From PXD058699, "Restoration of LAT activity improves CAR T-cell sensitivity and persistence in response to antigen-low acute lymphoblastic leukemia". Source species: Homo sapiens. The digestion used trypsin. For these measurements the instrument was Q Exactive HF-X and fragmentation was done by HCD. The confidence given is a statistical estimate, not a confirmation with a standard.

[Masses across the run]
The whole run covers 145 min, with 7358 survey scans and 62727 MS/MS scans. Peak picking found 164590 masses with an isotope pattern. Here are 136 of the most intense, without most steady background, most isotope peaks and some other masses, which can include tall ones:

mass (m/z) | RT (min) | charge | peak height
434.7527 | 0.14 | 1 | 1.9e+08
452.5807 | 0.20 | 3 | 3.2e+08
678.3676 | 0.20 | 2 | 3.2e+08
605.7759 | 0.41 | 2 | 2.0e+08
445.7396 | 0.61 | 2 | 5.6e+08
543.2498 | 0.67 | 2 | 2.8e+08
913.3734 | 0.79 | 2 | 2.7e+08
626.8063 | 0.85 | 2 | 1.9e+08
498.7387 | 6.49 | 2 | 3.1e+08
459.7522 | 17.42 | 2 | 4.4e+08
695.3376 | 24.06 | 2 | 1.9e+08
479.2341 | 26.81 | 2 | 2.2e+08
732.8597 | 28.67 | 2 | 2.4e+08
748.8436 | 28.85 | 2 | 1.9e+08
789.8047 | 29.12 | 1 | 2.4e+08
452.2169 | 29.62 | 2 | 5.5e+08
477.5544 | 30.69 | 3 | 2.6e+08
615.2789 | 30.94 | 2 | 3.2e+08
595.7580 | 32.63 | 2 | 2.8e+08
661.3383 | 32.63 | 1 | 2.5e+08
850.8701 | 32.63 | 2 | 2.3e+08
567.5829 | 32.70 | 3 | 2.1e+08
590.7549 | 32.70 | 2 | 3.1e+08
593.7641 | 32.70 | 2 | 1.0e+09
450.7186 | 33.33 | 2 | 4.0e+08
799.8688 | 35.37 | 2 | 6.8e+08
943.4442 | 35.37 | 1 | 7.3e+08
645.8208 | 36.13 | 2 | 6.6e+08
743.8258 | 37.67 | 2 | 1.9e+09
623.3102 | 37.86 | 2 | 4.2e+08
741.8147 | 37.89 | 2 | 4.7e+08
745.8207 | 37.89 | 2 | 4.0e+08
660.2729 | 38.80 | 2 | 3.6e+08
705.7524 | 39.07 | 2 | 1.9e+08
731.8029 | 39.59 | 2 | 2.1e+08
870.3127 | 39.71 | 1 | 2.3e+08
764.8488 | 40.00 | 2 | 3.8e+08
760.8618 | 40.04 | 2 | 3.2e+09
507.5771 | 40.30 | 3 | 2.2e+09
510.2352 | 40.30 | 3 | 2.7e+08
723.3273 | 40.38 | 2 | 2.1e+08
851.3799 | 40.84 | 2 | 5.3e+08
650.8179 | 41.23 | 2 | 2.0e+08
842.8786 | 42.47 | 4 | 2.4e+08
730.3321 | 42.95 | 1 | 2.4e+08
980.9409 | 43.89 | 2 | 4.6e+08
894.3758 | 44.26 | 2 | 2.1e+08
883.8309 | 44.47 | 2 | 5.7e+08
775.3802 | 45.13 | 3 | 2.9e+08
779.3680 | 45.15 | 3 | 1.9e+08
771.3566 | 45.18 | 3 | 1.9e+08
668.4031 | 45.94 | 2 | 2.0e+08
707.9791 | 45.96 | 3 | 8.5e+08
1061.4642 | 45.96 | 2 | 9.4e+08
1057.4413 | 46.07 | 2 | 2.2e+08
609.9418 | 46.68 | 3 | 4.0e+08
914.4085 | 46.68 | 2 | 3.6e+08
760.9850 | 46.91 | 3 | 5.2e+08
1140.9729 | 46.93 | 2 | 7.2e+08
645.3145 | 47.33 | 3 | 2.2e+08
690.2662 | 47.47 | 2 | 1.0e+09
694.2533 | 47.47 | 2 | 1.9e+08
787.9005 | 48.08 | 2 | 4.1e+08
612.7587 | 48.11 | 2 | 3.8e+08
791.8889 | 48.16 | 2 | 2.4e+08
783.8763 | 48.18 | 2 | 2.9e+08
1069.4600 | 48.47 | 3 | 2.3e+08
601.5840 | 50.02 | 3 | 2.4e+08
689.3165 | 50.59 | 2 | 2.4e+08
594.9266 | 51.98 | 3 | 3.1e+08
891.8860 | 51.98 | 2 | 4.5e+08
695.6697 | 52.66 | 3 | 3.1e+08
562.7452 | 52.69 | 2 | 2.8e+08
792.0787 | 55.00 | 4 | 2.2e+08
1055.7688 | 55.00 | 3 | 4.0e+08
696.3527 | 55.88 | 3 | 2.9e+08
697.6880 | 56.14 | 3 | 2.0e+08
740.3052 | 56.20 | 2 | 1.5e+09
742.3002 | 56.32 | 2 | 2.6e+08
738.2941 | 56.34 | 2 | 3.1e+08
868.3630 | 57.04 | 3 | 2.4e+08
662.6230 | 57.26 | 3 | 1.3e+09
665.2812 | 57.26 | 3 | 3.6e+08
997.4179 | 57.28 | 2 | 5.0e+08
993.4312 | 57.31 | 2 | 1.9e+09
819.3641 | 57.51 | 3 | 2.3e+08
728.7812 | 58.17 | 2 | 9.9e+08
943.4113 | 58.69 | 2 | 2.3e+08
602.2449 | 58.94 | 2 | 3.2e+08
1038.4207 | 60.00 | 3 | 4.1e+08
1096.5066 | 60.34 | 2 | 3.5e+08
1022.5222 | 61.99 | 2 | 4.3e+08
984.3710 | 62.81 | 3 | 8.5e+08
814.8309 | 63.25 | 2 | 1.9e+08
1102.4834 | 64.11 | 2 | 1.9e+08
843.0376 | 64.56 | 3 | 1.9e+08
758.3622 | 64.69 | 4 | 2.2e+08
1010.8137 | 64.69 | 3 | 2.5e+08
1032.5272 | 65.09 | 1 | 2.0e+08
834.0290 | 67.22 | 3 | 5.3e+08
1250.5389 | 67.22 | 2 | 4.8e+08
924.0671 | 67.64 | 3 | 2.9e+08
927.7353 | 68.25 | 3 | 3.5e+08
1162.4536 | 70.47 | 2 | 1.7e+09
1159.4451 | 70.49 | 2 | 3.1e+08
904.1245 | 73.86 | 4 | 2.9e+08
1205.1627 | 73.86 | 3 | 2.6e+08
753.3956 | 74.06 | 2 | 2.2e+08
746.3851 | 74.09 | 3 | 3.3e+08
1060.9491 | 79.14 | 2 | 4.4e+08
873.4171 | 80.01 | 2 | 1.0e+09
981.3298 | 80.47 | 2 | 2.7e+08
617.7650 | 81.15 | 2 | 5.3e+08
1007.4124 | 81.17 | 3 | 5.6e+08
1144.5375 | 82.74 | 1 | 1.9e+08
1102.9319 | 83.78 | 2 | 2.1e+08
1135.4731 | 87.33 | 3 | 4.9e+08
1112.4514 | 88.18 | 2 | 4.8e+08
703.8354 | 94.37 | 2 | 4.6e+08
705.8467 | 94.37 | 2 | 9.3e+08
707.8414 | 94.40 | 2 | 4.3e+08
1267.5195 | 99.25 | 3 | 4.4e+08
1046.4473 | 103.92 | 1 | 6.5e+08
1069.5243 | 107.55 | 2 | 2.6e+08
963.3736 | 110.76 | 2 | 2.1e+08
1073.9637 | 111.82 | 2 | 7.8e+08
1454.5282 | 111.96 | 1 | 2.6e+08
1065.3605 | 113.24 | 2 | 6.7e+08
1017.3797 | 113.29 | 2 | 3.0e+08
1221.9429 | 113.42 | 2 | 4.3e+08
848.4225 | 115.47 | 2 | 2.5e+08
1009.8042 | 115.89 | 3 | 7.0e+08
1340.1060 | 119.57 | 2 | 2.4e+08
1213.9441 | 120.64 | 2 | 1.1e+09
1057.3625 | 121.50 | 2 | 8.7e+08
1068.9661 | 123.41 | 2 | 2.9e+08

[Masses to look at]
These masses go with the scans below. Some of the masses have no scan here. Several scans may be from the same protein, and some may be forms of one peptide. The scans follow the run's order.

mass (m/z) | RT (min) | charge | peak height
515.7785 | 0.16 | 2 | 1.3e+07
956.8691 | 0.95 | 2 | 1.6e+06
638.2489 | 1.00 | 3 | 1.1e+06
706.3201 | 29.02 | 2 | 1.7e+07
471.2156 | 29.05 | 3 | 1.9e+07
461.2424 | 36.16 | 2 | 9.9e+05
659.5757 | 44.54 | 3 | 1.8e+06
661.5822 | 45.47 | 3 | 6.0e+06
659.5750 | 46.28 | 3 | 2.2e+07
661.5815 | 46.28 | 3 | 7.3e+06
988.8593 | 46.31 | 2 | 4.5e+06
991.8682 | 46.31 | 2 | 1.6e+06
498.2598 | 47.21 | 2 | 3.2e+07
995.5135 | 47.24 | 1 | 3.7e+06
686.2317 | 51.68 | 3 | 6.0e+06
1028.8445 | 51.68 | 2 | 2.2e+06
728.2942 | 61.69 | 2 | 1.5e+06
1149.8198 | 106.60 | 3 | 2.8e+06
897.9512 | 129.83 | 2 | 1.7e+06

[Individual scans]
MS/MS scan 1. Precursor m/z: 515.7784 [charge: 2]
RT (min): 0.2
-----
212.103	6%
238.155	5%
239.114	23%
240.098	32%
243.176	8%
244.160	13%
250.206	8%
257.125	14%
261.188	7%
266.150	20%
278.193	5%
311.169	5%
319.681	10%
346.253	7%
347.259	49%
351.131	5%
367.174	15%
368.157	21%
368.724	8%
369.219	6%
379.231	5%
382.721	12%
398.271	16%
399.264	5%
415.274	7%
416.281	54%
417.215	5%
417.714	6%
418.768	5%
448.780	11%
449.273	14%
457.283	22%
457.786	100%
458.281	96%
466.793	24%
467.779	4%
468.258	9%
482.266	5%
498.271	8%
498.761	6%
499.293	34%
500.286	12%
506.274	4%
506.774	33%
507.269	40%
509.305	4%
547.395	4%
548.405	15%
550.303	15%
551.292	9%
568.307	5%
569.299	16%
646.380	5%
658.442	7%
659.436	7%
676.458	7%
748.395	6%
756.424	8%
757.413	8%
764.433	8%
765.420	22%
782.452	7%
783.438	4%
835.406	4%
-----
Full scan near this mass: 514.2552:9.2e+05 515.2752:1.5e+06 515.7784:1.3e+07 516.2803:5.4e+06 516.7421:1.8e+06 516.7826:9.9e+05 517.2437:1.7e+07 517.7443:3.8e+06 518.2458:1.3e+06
Annotated peaks: y5 = 646.380, b2 = 257.125, b4 = 498.271, y6-H2O = 756.424, y6-NH3 = 757.413, b2-H2O = 239.114, b2-NH3 = 240.098, b3-H2O = 367.174, b3-NH3 = 368.157, p-H2O^2 = 506.774, p-NH3^2 = 507.269
Candidate: QQQLHQSR[Label:13C(6)]
P(correct): 50%
Protein: Protein hinderin (KIAA1328, Q86T90), if the peptide is right

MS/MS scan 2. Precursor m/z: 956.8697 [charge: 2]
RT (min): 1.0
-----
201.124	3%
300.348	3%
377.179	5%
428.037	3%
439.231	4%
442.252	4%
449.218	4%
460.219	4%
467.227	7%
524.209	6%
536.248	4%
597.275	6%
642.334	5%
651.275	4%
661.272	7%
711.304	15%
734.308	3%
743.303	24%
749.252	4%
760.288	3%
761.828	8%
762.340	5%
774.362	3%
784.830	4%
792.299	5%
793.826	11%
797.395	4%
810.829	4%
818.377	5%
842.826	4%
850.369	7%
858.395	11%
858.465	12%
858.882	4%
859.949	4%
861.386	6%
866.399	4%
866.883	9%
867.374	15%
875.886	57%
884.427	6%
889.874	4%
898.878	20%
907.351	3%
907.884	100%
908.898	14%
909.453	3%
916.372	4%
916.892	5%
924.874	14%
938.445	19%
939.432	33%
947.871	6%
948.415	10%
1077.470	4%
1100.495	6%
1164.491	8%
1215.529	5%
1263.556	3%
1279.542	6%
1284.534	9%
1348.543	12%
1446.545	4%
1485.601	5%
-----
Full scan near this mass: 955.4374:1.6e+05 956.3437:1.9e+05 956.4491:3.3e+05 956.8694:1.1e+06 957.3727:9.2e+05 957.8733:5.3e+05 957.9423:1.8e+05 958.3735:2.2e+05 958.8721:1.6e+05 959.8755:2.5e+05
Annotated peaks: y3 = 377.179, y4 = 524.209, y5 = 661.272, y6 = 774.362, y7 = 861.386, y8 = 948.415, y9 = 1077.470, y10 = 1164.491, y11 = 1279.542, y12 = 1446.545, y13^2 = 792.299, y14^2 = 842.826, b4 = 467.227, b6 = 749.252, y4-CH4SO = 460.219, y5-CH4SO = 597.275, y7-CH4SO = 797.395, y8-CH4SO = 884.427, y10-CH4SO = 1100.495, y11-CH4SO = 1215.529, y12-H3PO4 = 1348.543, y13-H3PO4 = 1485.601, y13-H3PO4^2 = 743.303, y14-H3PO4^2 = 793.826, y15-H3PO4^2 = 850.369, b4-H2O = 449.218, b5-H3PO4 = 536.248, b6-H3PO4 = 651.275, a2 = 201.124, a4 = 439.231, p-H3PO4^2 = 907.884, p-CH4SO^2 = 924.874, p-H2O^2 = 947.871
Candidate: DLTHS[Phospho]DSESSLHM[Oxidation]SDR
P(correct): 90%
Protein: Stromal interaction molecule 1 (STIM1, Q13586)

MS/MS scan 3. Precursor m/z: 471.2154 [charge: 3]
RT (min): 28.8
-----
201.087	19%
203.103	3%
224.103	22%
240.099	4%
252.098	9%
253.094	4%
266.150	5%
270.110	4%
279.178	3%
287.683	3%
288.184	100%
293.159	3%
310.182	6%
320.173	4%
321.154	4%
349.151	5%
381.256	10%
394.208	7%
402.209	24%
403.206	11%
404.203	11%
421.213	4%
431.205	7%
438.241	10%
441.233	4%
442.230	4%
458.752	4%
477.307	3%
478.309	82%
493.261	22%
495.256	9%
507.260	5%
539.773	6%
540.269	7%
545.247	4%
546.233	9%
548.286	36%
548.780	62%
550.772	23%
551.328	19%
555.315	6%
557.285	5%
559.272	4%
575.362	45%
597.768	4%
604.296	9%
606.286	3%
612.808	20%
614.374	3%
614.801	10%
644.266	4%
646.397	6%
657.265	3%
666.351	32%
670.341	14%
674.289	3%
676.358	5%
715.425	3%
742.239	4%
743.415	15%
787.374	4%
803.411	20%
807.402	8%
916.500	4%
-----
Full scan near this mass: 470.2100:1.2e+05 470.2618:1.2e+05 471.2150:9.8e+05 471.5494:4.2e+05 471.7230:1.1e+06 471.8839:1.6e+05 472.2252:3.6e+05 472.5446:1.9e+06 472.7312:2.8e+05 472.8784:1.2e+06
Annotated peaks: y2 = 310.182, y3 = 438.241, y4 = 551.328, y5 = 666.351, y6 = 803.411, y6^2 = 402.209, y7 = 916.500, y7^2 = 458.752, y9^2 = 606.286, b2 = 201.087, y2-NH3 = 293.159, y3-NH3 = 421.213, y8-H3PO4^2 = 493.261, y9-H3PO4^2 = 557.285, y9-NH3^2 = 597.768
Candidate: AEQS[Phospho]LHDLQER[Label:13C(6)]
P(correct): 99%
Protein: Stromal interaction molecule 1 (STIM1, Q13586)

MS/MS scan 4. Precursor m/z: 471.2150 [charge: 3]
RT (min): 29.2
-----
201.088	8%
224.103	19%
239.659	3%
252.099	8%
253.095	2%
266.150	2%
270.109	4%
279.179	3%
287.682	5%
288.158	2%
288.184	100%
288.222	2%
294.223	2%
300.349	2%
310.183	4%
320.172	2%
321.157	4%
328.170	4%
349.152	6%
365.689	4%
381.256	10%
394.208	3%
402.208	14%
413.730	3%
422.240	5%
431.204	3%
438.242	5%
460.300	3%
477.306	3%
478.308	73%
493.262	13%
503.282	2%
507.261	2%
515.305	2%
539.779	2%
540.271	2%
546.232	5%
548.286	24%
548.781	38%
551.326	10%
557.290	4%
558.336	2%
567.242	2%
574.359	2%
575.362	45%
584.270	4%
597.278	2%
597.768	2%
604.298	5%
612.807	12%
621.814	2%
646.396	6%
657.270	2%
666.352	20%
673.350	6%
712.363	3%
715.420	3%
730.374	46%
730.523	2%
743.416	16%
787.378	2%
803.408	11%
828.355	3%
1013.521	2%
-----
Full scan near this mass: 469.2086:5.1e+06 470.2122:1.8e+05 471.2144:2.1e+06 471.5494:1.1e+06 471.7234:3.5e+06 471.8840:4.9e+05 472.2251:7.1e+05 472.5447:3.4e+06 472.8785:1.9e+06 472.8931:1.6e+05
Same precursor as scan 3 and at about the same time. The peaks in common include that scan's b2, y2, y3, y4, y5, y6 and y6^2.
Annotated peaks: y2 = 310.183, y3 = 438.242, y4 = 551.326, y5 = 666.352, y6 = 803.408, y6^2 = 402.208, b2 = 201.088, y8-H3PO4^2 = 493.262, y9-H3PO4^2 = 557.290, y9-H2O^2 = 597.278, y9-NH3^2 = 597.768, y10-H3PO4^2 = 621.814
Candidate: AEQS[Phospho]LHDLQER[Label:13C(6)]
P(correct): 99%
Protein: Stromal interaction molecule 1 (STIM1, Q13586)

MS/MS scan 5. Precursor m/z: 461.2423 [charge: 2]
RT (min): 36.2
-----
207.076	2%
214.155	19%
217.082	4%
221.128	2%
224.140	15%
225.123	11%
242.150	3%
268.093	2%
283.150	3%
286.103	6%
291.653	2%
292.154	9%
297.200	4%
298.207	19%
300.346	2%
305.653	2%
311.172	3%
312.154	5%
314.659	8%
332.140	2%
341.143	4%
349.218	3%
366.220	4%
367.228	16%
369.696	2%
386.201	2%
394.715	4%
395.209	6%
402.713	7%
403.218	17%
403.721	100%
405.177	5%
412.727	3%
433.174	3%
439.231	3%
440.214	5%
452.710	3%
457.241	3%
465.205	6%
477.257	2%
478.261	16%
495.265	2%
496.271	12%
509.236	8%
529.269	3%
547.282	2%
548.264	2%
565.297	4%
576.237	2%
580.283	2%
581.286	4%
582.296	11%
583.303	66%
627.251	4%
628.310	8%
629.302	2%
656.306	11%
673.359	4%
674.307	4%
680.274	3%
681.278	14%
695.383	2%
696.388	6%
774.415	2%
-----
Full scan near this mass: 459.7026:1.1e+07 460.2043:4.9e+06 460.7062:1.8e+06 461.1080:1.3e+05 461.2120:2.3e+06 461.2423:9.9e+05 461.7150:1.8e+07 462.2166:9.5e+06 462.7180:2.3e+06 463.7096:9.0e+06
Annotated peaks: y5 = 673.359, y6 = 774.415, a2 = 221.128
Candidate: FTTYEVR[Label:13C(6)]
P(correct): 30%
Protein: Sorting nexin-12 (SNX12, Q9UMY4), if the peptide is right

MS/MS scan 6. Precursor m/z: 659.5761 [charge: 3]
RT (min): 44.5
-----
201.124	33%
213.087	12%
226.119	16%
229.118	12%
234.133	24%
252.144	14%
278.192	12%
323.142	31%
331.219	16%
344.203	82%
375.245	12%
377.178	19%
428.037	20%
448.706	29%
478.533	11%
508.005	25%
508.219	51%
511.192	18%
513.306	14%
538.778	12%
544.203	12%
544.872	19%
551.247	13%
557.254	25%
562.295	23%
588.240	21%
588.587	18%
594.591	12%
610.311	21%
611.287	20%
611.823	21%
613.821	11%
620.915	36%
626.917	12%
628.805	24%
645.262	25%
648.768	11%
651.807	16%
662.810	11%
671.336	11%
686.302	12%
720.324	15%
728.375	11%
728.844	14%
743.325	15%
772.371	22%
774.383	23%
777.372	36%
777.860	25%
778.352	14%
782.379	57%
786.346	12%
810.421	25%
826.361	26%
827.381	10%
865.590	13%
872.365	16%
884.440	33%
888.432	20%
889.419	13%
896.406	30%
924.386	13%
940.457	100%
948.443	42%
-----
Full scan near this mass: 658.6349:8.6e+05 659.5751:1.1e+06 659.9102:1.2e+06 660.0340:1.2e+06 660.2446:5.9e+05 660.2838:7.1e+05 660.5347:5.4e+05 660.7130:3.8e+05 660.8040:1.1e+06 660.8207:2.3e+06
Annotated peaks: y3 = 377.178, y4 = 508.219, y5^2 = 323.142, b2 = 229.118, y7-H3PO4 = 827.381, a2 = 201.124, p-H3PO4^3 = 626.917
Candidate: DLTHSDSES[Phospho]S[Phospho]LHMSDR
P(correct): 30%
Other candidates: DLTHS[Phospho]DSESS[Phospho]LHMSDR 20%; DLTHSDS[Phospho]ESS[Phospho]LHMSDR 10%; DLT[Phospho]HSDSESS[Phospho]LHMSDR 5%
The fragments leave the site open.
Protein: Stromal interaction molecule 1 (STIM1, Q13586), if the peptide is right

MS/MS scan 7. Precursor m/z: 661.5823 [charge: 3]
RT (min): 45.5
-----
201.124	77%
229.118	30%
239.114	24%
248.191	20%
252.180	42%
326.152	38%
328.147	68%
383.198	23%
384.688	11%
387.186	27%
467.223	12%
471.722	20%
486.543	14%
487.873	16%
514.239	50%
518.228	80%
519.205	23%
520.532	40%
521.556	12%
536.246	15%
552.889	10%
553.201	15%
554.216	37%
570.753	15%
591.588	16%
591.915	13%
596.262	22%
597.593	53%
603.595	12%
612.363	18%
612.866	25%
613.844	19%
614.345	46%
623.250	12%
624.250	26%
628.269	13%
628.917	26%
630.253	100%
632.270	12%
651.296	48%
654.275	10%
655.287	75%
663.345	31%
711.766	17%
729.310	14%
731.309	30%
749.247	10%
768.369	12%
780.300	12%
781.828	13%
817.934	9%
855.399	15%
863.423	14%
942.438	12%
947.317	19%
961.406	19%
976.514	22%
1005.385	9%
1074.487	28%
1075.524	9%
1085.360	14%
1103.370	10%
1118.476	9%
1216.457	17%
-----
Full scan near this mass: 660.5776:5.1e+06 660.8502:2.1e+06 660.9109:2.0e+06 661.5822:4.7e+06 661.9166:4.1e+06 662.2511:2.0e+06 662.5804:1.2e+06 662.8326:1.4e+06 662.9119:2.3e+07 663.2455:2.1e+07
Annotated peaks: y3 = 383.198, y4 = 514.239, y5 = 651.296, y5^2 = 326.152, b2 = 229.118, b4 = 467.223, b6 = 749.247, b5-H3PO4 = 536.246, b8-H3PO4 = 947.317, a2 = 201.124, p-H3PO4^3 = 628.917
Candidate: DLTHS[Phospho]DS[Phospho]ESSLHMSDR[Label:13C(6)]
P(correct): 35%
Other candidates: DLTHS[Phospho]DSES[Phospho]SLHMSDR[Label:13C(6)] 30%; DLTHS[Phospho]DSESS[Phospho]LHMSDR[Label:13C(6)] 20%
The fragments leave the site open.
Protein: Stromal interaction molecule 1 (STIM1, Q13586), if the peptide is right

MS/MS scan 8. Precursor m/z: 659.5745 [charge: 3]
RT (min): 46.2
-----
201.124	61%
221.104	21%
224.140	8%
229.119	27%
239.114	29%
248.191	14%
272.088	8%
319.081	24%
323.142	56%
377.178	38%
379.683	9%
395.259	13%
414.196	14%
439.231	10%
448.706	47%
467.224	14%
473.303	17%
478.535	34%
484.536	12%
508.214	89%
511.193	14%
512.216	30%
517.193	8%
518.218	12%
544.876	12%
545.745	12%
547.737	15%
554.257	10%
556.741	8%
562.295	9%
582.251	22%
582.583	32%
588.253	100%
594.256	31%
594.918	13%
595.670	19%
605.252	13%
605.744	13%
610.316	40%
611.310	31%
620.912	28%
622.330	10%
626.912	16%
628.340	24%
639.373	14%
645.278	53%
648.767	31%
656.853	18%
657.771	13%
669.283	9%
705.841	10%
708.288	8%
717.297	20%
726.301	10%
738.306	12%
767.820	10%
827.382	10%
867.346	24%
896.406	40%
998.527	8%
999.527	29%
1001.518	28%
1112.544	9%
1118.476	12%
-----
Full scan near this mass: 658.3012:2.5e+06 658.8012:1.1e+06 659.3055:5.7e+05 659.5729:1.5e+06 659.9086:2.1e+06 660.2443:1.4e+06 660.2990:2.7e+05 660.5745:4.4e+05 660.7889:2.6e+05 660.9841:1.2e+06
Annotated peaks: y3 = 377.178, y4 = 508.214, y5 = 645.278, y5^2 = 323.142, y6^2 = 379.683, b2 = 229.119, b4 = 467.224, b5 = 554.257, b6 = 669.283, y7-H3PO4 = 827.382, y7-H3PO4^2 = 414.196, b7-H2O = 738.306, b8-H2O = 867.346, a2 = 201.124, a4 = 439.231, p-H3PO4^3 = 626.912
Candidate: DLTHSDSES[Phospho]S[Phospho]LHMSDR
P(correct): 60%
Other candidates: DLTHSDS[Phospho]ESS[Phospho]LHMSDR 35%
The fragments leave the site open.
Protein: Stromal interaction molecule 1 (STIM1, Q13586)

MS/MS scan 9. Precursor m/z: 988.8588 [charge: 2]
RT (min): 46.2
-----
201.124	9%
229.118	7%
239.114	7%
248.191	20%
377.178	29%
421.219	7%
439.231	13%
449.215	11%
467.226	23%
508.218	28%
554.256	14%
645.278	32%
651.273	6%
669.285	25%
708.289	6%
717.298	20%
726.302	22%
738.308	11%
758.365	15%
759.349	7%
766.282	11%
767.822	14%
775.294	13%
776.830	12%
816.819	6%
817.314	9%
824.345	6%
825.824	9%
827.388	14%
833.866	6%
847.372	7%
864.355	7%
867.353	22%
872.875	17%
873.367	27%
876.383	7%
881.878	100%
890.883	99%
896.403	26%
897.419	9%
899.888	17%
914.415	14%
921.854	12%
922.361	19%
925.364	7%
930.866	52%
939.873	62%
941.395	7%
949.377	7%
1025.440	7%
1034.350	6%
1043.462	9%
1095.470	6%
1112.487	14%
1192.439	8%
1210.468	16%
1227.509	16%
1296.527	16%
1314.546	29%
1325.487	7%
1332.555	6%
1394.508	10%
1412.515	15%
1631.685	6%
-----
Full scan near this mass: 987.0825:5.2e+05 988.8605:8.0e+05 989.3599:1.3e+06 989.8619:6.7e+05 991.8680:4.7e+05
Against scan 2, the neutral mass is about 63.98 Da heavier. Recurring here: that scan's b4 and y3. Moved by the same mass: that scan's y7 to 925.364.
Annotated peaks: y3 = 377.178, y4 = 508.218, y5 = 645.278, y6 = 758.365, y7 = 925.364, b2 = 229.118, b4 = 467.226, b5 = 554.256, b6 = 669.285, y7-H3PO4 = 827.388, y8-H3PO4 = 914.415, y9-H3PO4 = 1043.462, y10-H3PO4 = 1210.468, y11-H3PO4 = 1325.487, y12-H3PO4 = 1412.515, y13-H3PO4^2 = 775.294, b4-H2O = 449.215, b6-H2O = 651.273, b7-H3PO4 = 738.308, b8-H3PO4 = 867.353, b9-H2O = 1034.350, a2 = 201.124, a4 = 439.231, p-H3PO4^2 = 939.873
Candidate: DLTHSDS[Phospho]ESS[Phospho]LHMSDR
P(correct): 95%
Protein: Stromal interaction molecule 1 (STIM1, Q13586)

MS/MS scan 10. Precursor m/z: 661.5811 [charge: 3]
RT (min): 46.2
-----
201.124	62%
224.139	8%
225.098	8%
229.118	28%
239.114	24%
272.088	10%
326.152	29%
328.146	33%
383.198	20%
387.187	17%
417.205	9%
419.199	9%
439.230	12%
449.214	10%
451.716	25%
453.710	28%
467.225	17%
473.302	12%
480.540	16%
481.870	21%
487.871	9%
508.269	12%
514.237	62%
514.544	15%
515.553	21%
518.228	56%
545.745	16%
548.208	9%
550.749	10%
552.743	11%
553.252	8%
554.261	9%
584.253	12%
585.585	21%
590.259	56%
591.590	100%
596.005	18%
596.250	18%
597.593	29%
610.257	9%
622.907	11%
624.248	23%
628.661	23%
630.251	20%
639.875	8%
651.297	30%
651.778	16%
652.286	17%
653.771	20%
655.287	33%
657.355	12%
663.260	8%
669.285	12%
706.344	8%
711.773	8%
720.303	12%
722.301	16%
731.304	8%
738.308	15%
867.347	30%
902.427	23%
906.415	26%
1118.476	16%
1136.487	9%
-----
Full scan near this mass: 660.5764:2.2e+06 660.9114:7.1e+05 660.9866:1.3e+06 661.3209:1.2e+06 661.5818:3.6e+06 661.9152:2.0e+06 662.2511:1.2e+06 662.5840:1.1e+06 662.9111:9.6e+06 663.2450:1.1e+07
Relative to scan 9, this peptide measures about 6.02 Da heavier. Shared peaks include that scan's b2, b4, b5 and b6. Moved by the same mass: that scan's y3 to 383.198, y4 to 514.237, y5 to 651.297.
Annotated peaks: y3 = 383.198, y4 = 514.237, y5 = 651.297, y5^2 = 326.152, b2 = 229.118, b4 = 467.225, b5 = 554.261, b6 = 669.285, y7-H3PO4^2 = 417.205, b4-H2O = 449.214, b7-H2O = 738.308, b8-H2O = 867.347, a2 = 201.124, a4 = 439.230
Candidate: DLTHSDSES[Phospho]S[Phospho]LHMSDR[Label:13C(6)]
P(correct): 65%
Other candidates: DLTHSDS[Phospho]ESS[Phospho]LHMSDR[Label:13C(6)] 30%
The fragments leave the site open.
Protein: Stromal interaction molecule 1 (STIM1, Q13586)

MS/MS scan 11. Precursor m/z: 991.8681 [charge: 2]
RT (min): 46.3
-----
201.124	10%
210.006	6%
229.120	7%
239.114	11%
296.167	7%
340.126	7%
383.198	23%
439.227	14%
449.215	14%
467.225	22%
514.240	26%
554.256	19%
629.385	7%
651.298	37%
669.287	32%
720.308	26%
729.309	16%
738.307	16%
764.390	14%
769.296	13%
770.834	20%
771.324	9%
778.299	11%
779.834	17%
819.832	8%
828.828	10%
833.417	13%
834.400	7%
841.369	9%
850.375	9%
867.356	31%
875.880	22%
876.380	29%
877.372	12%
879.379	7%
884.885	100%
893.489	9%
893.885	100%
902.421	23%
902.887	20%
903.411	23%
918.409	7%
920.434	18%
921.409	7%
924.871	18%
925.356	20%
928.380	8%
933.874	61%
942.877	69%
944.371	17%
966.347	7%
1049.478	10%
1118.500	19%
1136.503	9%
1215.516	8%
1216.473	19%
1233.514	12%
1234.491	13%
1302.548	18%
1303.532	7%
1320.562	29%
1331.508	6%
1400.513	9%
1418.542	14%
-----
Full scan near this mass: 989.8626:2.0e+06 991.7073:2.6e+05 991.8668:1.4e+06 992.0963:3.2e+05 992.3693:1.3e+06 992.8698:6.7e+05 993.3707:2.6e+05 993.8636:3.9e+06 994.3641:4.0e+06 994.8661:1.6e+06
Relative to scan 9, the neutral mass is about 6.02 Da heavier. Shared peaks include scan 9's b2, b4, b5 and b6. Shifted by that mass: that scan's y3 to 383.198, y4 to 514.240, y5 to 651.298, y6 to 764.390.
Annotated peaks: y2 = 296.167, y3 = 383.198, y4 = 514.240, y5 = 651.298, y6 = 764.390, b2 = 229.120, b4 = 467.225, b5 = 554.256, b6 = 669.287, y7-H3PO4 = 833.417, y8-H3PO4 = 920.434, y9-H3PO4 = 1049.478, y10-H3PO4 = 1216.473, y11-H3PO4 = 1331.508, y12-H3PO4 = 1418.542, y13-H3PO4^2 = 778.299, y14-H3PO4^2 = 828.828, y15-H2O^2 = 925.356, b4-H2O = 449.215, b7-H3PO4 = 738.307, b8-H3PO4 = 867.356, a2 = 201.124, p-H3PO4^2 = 942.877, internal-HSD = 340.126
Candidate: DLTHSDS[Phospho]ESS[Phospho]LHMSDR[Label:13C(6)]
P(correct): 75%
Other candidates: DLTHSDS[Phospho]ES[Phospho]SLHMSDR[Label:13C(6)] 20%
The fragments leave the site open.
Protein: Stromal interaction molecule 1 (STIM1, Q13586)

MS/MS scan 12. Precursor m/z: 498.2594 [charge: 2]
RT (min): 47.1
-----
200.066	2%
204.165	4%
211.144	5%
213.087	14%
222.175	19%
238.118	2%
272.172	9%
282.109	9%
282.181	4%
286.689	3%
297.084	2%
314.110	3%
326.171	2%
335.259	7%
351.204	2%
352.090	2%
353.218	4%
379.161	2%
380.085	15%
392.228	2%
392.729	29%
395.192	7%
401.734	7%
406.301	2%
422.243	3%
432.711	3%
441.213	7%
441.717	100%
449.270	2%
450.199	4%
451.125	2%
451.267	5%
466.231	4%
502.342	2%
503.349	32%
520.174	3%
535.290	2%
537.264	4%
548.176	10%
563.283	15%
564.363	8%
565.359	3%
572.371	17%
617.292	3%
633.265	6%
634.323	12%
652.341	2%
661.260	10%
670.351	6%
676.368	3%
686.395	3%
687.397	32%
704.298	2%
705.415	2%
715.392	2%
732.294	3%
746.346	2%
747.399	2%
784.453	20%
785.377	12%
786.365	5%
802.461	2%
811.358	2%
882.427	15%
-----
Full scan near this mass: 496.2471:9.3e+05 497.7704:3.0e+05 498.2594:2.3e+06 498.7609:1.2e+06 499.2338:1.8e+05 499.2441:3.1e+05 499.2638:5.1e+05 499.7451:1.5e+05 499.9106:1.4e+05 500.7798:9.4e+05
Annotated peaks: y2 = 222.175, y3 = 335.259, y4 = 406.301, y5 = 503.349, y6 = 670.351, y7 = 785.377, y8 = 882.427, y8^2 = 441.717, b2 = 211.144, b3 = 326.171, b6 = 661.260, y2-H2O = 204.165, y6-H3PO4 = 572.371, y6-H2O = 652.341, y6-H3PO4^2 = 286.689, y7-H3PO4 = 687.397, y8-H3PO4 = 784.453, y8-H3PO4^2 = 392.729, y8-H2O^2 = 432.711, b4-H3PO4 = 395.192, b6-H3PO4 = 563.283, b7-H3PO4 = 676.368, b8-H3PO4 = 747.399, a6 = 633.265, p-H3PO4^2 = 449.270, internal-PD = 213.087, internal-PAL = 282.181, internal-PALA = 353.218, internal-PDS[Phospho] = 380.085, internal-DS[Phospho]PA = 451.125, internal-PDS[Phospho]PA = 548.176
Candidate: LPDS[Phospho]PALAK[Label:2H(4)]
P(correct): 99%
Protein: Stromal interaction molecule 1 (STIM1, Q13586)

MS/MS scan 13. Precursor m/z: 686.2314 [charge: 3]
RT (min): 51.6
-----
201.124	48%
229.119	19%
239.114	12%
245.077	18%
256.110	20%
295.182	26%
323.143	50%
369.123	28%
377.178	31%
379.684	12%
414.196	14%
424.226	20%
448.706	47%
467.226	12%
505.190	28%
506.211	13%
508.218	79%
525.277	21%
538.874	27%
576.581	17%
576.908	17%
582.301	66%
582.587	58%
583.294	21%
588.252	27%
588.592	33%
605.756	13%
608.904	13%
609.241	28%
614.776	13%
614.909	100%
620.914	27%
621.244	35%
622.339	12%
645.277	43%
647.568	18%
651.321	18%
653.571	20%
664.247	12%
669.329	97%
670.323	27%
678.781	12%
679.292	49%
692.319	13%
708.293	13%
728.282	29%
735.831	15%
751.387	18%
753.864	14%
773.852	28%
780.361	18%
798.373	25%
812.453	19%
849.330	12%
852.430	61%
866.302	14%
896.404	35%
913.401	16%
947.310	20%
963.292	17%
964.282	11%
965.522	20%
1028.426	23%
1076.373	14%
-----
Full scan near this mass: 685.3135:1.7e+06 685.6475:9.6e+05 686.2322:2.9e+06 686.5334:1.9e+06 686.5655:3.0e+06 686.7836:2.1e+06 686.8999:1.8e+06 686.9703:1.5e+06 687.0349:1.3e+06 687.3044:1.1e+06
Annotated peaks: y3 = 377.178, y4 = 508.218, y5 = 645.277, y5^2 = 323.143, y6^2 = 379.684, b2 = 229.119, b4 = 467.226, y7-H3PO4^2 = 414.196, b8-H3PO4 = 947.310, a2 = 201.124, p-H3PO4^3 = 653.571
Candidate: DLTHS[Phospho]DS[Phospho]ESS[Phospho]LHMSDR
P(correct): 45%
Other candidates: DLTHS[Phospho]DSES[Phospho]S[Phospho]LHMSDR 20%; DLTHS[Phospho]DS[Phospho]ES[Phospho]SLHMSDR 10%; DLTHSDS[Phospho]ES[Phospho]S[Phospho]LHMSDR 5%
The fragments leave the site open.
Protein: Stromal interaction molecule 1 (STIM1, Q13586), if the peptide is right

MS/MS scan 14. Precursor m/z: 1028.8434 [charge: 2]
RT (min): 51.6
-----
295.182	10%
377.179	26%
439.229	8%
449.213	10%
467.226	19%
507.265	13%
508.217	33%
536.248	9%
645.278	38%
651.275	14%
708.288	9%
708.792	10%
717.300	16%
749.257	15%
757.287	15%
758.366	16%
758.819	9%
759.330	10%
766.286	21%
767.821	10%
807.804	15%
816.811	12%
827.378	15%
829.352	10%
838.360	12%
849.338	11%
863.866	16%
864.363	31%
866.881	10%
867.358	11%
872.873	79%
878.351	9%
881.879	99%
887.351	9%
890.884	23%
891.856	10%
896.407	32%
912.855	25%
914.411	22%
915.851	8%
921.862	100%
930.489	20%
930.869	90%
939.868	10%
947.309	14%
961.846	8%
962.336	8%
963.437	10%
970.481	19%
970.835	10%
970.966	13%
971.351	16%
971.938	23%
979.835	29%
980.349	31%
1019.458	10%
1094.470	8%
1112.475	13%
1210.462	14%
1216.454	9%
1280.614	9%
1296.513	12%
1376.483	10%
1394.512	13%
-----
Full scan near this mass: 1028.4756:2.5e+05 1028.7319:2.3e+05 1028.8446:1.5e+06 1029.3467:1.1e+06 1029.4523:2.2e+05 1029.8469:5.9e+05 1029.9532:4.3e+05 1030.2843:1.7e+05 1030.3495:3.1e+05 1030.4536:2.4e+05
Relative to scan 9, the neutral mass is about 79.97 Da heavier. Recurring here: scan 9's b4, y3, y4, y5 and y6. Moved by the same mass: that scan's b6 to 749.257.
Annotated peaks: y3 = 377.179, y4 = 508.217, y5 = 645.278, y6 = 758.366, b4 = 467.226, b6 = 749.257, y7-H3PO4 = 827.378, y10-H3PO4 = 1210.462, y15-H2O^2 = 962.336, b4-H2O = 449.213, b5-H3PO4 = 536.248, b6-H3PO4 = 651.275, b8-H3PO4 = 867.358, b8-H2O = 947.309, a4 = 439.229
Candidate: DLTHS[Phospho]DSES[Phospho]S[Phospho]LHMSDR
P(correct): 55%
Other candidates: DLTHS[Phospho]DS[Phospho]ESS[Phospho]LHMSDR 35%; DLTHS[Phospho]DS[Phospho]ES[Phospho]SLHMSDR 5%
The fragments leave the site open.
Protein: Stromal interaction molecule 1 (STIM1, Q13586)

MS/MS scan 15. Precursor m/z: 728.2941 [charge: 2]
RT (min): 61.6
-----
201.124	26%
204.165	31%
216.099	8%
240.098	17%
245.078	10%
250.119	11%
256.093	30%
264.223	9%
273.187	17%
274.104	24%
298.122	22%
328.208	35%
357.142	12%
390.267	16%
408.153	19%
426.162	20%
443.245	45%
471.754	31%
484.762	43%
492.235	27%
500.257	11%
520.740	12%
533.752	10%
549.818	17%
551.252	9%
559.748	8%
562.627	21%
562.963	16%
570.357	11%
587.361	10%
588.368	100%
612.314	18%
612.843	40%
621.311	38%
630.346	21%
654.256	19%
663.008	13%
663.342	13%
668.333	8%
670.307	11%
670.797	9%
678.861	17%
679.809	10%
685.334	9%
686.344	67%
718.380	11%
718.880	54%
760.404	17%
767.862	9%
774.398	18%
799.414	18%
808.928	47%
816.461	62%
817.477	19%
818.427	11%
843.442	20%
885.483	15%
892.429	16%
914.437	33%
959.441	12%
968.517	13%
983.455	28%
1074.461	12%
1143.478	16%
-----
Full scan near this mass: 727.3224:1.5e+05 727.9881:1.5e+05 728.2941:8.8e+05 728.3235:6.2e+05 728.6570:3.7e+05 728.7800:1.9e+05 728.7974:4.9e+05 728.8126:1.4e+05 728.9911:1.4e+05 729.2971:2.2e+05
Annotated peaks: y2 = 264.223, y6 = 686.344, y8 = 914.437, b3 = 274.104, y4-H3PO4 = 390.267, y6-H3PO4 = 588.368, y6-H2O = 668.333, y8-H3PO4 = 816.461, y9-H3PO4 = 983.455, y9-H3PO4^2 = 492.235, b3-H2O = 256.093, b4-H2O = 357.142
Candidate: DASTS[Phospho]PMPTGS[Phospho]LK[Label:2H(4)]
P(correct): 90%
Protein: Protein hinderin (KIAA1328, Q86T90)

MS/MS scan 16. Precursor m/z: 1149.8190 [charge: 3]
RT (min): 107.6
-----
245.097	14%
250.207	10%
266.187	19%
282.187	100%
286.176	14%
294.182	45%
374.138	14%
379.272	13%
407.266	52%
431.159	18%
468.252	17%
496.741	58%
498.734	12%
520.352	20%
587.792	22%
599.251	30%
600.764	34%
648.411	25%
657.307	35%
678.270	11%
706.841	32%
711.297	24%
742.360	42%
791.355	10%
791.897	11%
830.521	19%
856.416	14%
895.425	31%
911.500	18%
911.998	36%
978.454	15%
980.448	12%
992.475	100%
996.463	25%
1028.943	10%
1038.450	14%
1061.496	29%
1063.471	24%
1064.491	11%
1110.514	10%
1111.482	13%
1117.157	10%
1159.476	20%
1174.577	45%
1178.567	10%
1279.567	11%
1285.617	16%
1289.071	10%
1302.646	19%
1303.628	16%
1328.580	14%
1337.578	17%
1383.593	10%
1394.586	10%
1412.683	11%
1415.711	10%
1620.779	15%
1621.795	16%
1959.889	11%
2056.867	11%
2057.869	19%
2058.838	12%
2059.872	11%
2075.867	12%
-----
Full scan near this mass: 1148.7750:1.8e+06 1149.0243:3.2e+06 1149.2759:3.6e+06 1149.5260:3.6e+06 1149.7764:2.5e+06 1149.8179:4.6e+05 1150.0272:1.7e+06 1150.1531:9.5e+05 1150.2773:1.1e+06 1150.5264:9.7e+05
Annotated peaks: nothing assigned
Candidate: no peptide assigned

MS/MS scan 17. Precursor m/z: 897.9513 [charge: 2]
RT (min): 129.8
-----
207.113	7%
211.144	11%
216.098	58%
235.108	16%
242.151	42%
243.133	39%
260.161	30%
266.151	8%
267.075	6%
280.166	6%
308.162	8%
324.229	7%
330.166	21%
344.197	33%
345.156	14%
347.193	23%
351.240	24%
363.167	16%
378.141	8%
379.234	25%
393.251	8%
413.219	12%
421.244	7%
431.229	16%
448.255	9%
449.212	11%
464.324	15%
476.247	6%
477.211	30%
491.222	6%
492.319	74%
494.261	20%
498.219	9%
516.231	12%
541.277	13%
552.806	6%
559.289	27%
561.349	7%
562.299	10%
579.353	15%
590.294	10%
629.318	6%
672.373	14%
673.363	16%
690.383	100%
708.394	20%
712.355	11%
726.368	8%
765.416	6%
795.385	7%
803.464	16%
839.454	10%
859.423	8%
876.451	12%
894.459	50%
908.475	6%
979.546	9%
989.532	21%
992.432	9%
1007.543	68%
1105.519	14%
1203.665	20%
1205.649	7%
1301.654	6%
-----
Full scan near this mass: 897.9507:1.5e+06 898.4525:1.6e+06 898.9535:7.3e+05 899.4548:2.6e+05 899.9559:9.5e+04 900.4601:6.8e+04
Annotated peaks: y2 = 260.161, y3 = 347.193, y4 = 494.261, y6 = 690.383, y7 = 803.464, y9 = 989.532, b2 = 267.075, b4 = 477.211, b5 = 590.294, b9 = 992.432, b10 = 1105.519, y2-H2O = 242.151, y2-NH3 = 243.133, y3-NH3 = 330.166, y4-H2O = 476.247, y6-H2O = 672.373, y6-NH3 = 673.363, b3-H3PO4 = 266.151, b4-H3PO4 = 379.234, b5-H3PO4 = 492.319, b6-H3PO4 = 579.353, b7-H3PO4 = 708.394, b8-H3PO4 = 765.416, b9-H3PO4 = 894.459, b10-H3PO4 = 1007.543, b12-H3PO4 = 1203.665, a5 = 562.299, internal-FS-CO = 207.113, internal-PL = 211.144, internal-SQ = 216.098, internal-FS = 235.108, internal-PLL = 324.229, internal-PVF = 344.197, internal-FSQ-H2O = 345.156, internal-FSQ = 363.167, internal-S[Phospho]PL = 378.141, internal-PVFS = 431.229, internal-PVFSQ = 559.289
Candidate: VS[Phospho]PLLSEGELPVFSQL
P(correct): 99%
Protein: Isoform 2 of Zinc finger protein 414 (ZNF414, Q96IQ9-2)

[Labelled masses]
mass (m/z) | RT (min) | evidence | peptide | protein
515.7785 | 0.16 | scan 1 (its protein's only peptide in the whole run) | QQQLHQSR[Label:13C(6)] (only a guess) | KIAA1328, if the peptide is right (rests on one peptide)
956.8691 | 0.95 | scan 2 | DLTHS[Phospho]DSESSLHM[Oxidation]SDR | STIM1
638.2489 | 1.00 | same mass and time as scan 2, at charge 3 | DLTHS[Phospho]DSESSLHM[Oxidation]SDR | STIM1
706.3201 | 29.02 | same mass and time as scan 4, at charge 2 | AEQS[Phospho]LHDLQER[Label:13C(6)] | STIM1
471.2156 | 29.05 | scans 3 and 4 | AEQS[Phospho]LHDLQER[Label:13C(6)] | STIM1
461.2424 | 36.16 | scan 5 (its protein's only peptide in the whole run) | FTTYEVR[Label:13C(6)] (only a guess) | SNX12, if the peptide is right (rests on one peptide)
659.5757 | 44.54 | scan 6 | DLTHSDSES[Phospho]S[Phospho]LHMSDR (only a guess) | STIM1, if the peptide is right
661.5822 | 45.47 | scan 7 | DLTHS[Phospho]DS[Phospho]ESSLHMSDR[Label:13C(6)] (only a guess) | STIM1, if the peptide is right
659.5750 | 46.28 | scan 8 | DLTHSDSES[Phospho]S[Phospho]LHMSDR (site uncertain) | STIM1
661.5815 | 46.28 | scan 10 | DLTHSDSES[Phospho]S[Phospho]LHMSDR[Label:13C(6)] (site uncertain) | STIM1
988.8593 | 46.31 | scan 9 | DLTHSDS[Phospho]ESS[Phospho]LHMSDR | STIM1
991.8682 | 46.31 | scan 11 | DLTHSDS[Phospho]ESS[Phospho]LHMSDR[Label:13C(6)] (site uncertain) | STIM1
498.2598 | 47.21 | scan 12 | LPDS[Phospho]PALAK[Label:2H(4)] | STIM1
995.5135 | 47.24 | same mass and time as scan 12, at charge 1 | LPDS[Phospho]PALAK[Label:2H(4)] | STIM1
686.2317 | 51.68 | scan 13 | DLTHS[Phospho]DS[Phospho]ESS[Phospho]LHMSDR (only a guess) | STIM1, if the peptide is right
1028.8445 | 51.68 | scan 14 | DLTHS[Phospho]DSES[Phospho]S[Phospho]LHMSDR (site uncertain) | STIM1
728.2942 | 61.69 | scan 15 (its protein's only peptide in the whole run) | DASTS[Phospho]PMPTGS[Phospho]LK[Label:2H(4)] | KIAA1328 (rests on one peptide)
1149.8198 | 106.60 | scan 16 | unassigned | -
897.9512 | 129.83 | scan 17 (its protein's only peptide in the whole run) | VS[Phospho]PLLSEGELPVFSQL | ZNF414 (rests on one peptide)

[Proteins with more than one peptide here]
- Scans 2, 3, 4, 8, 9, 10, 11, 12 and 14: 3 peptides of Stromal interaction molecule 1 (STIM1, Q13586). These scans cover residues 254-264, 515-530 and 572-580 of its 685 residues. Scans 6, 7 and 13 may belong here too.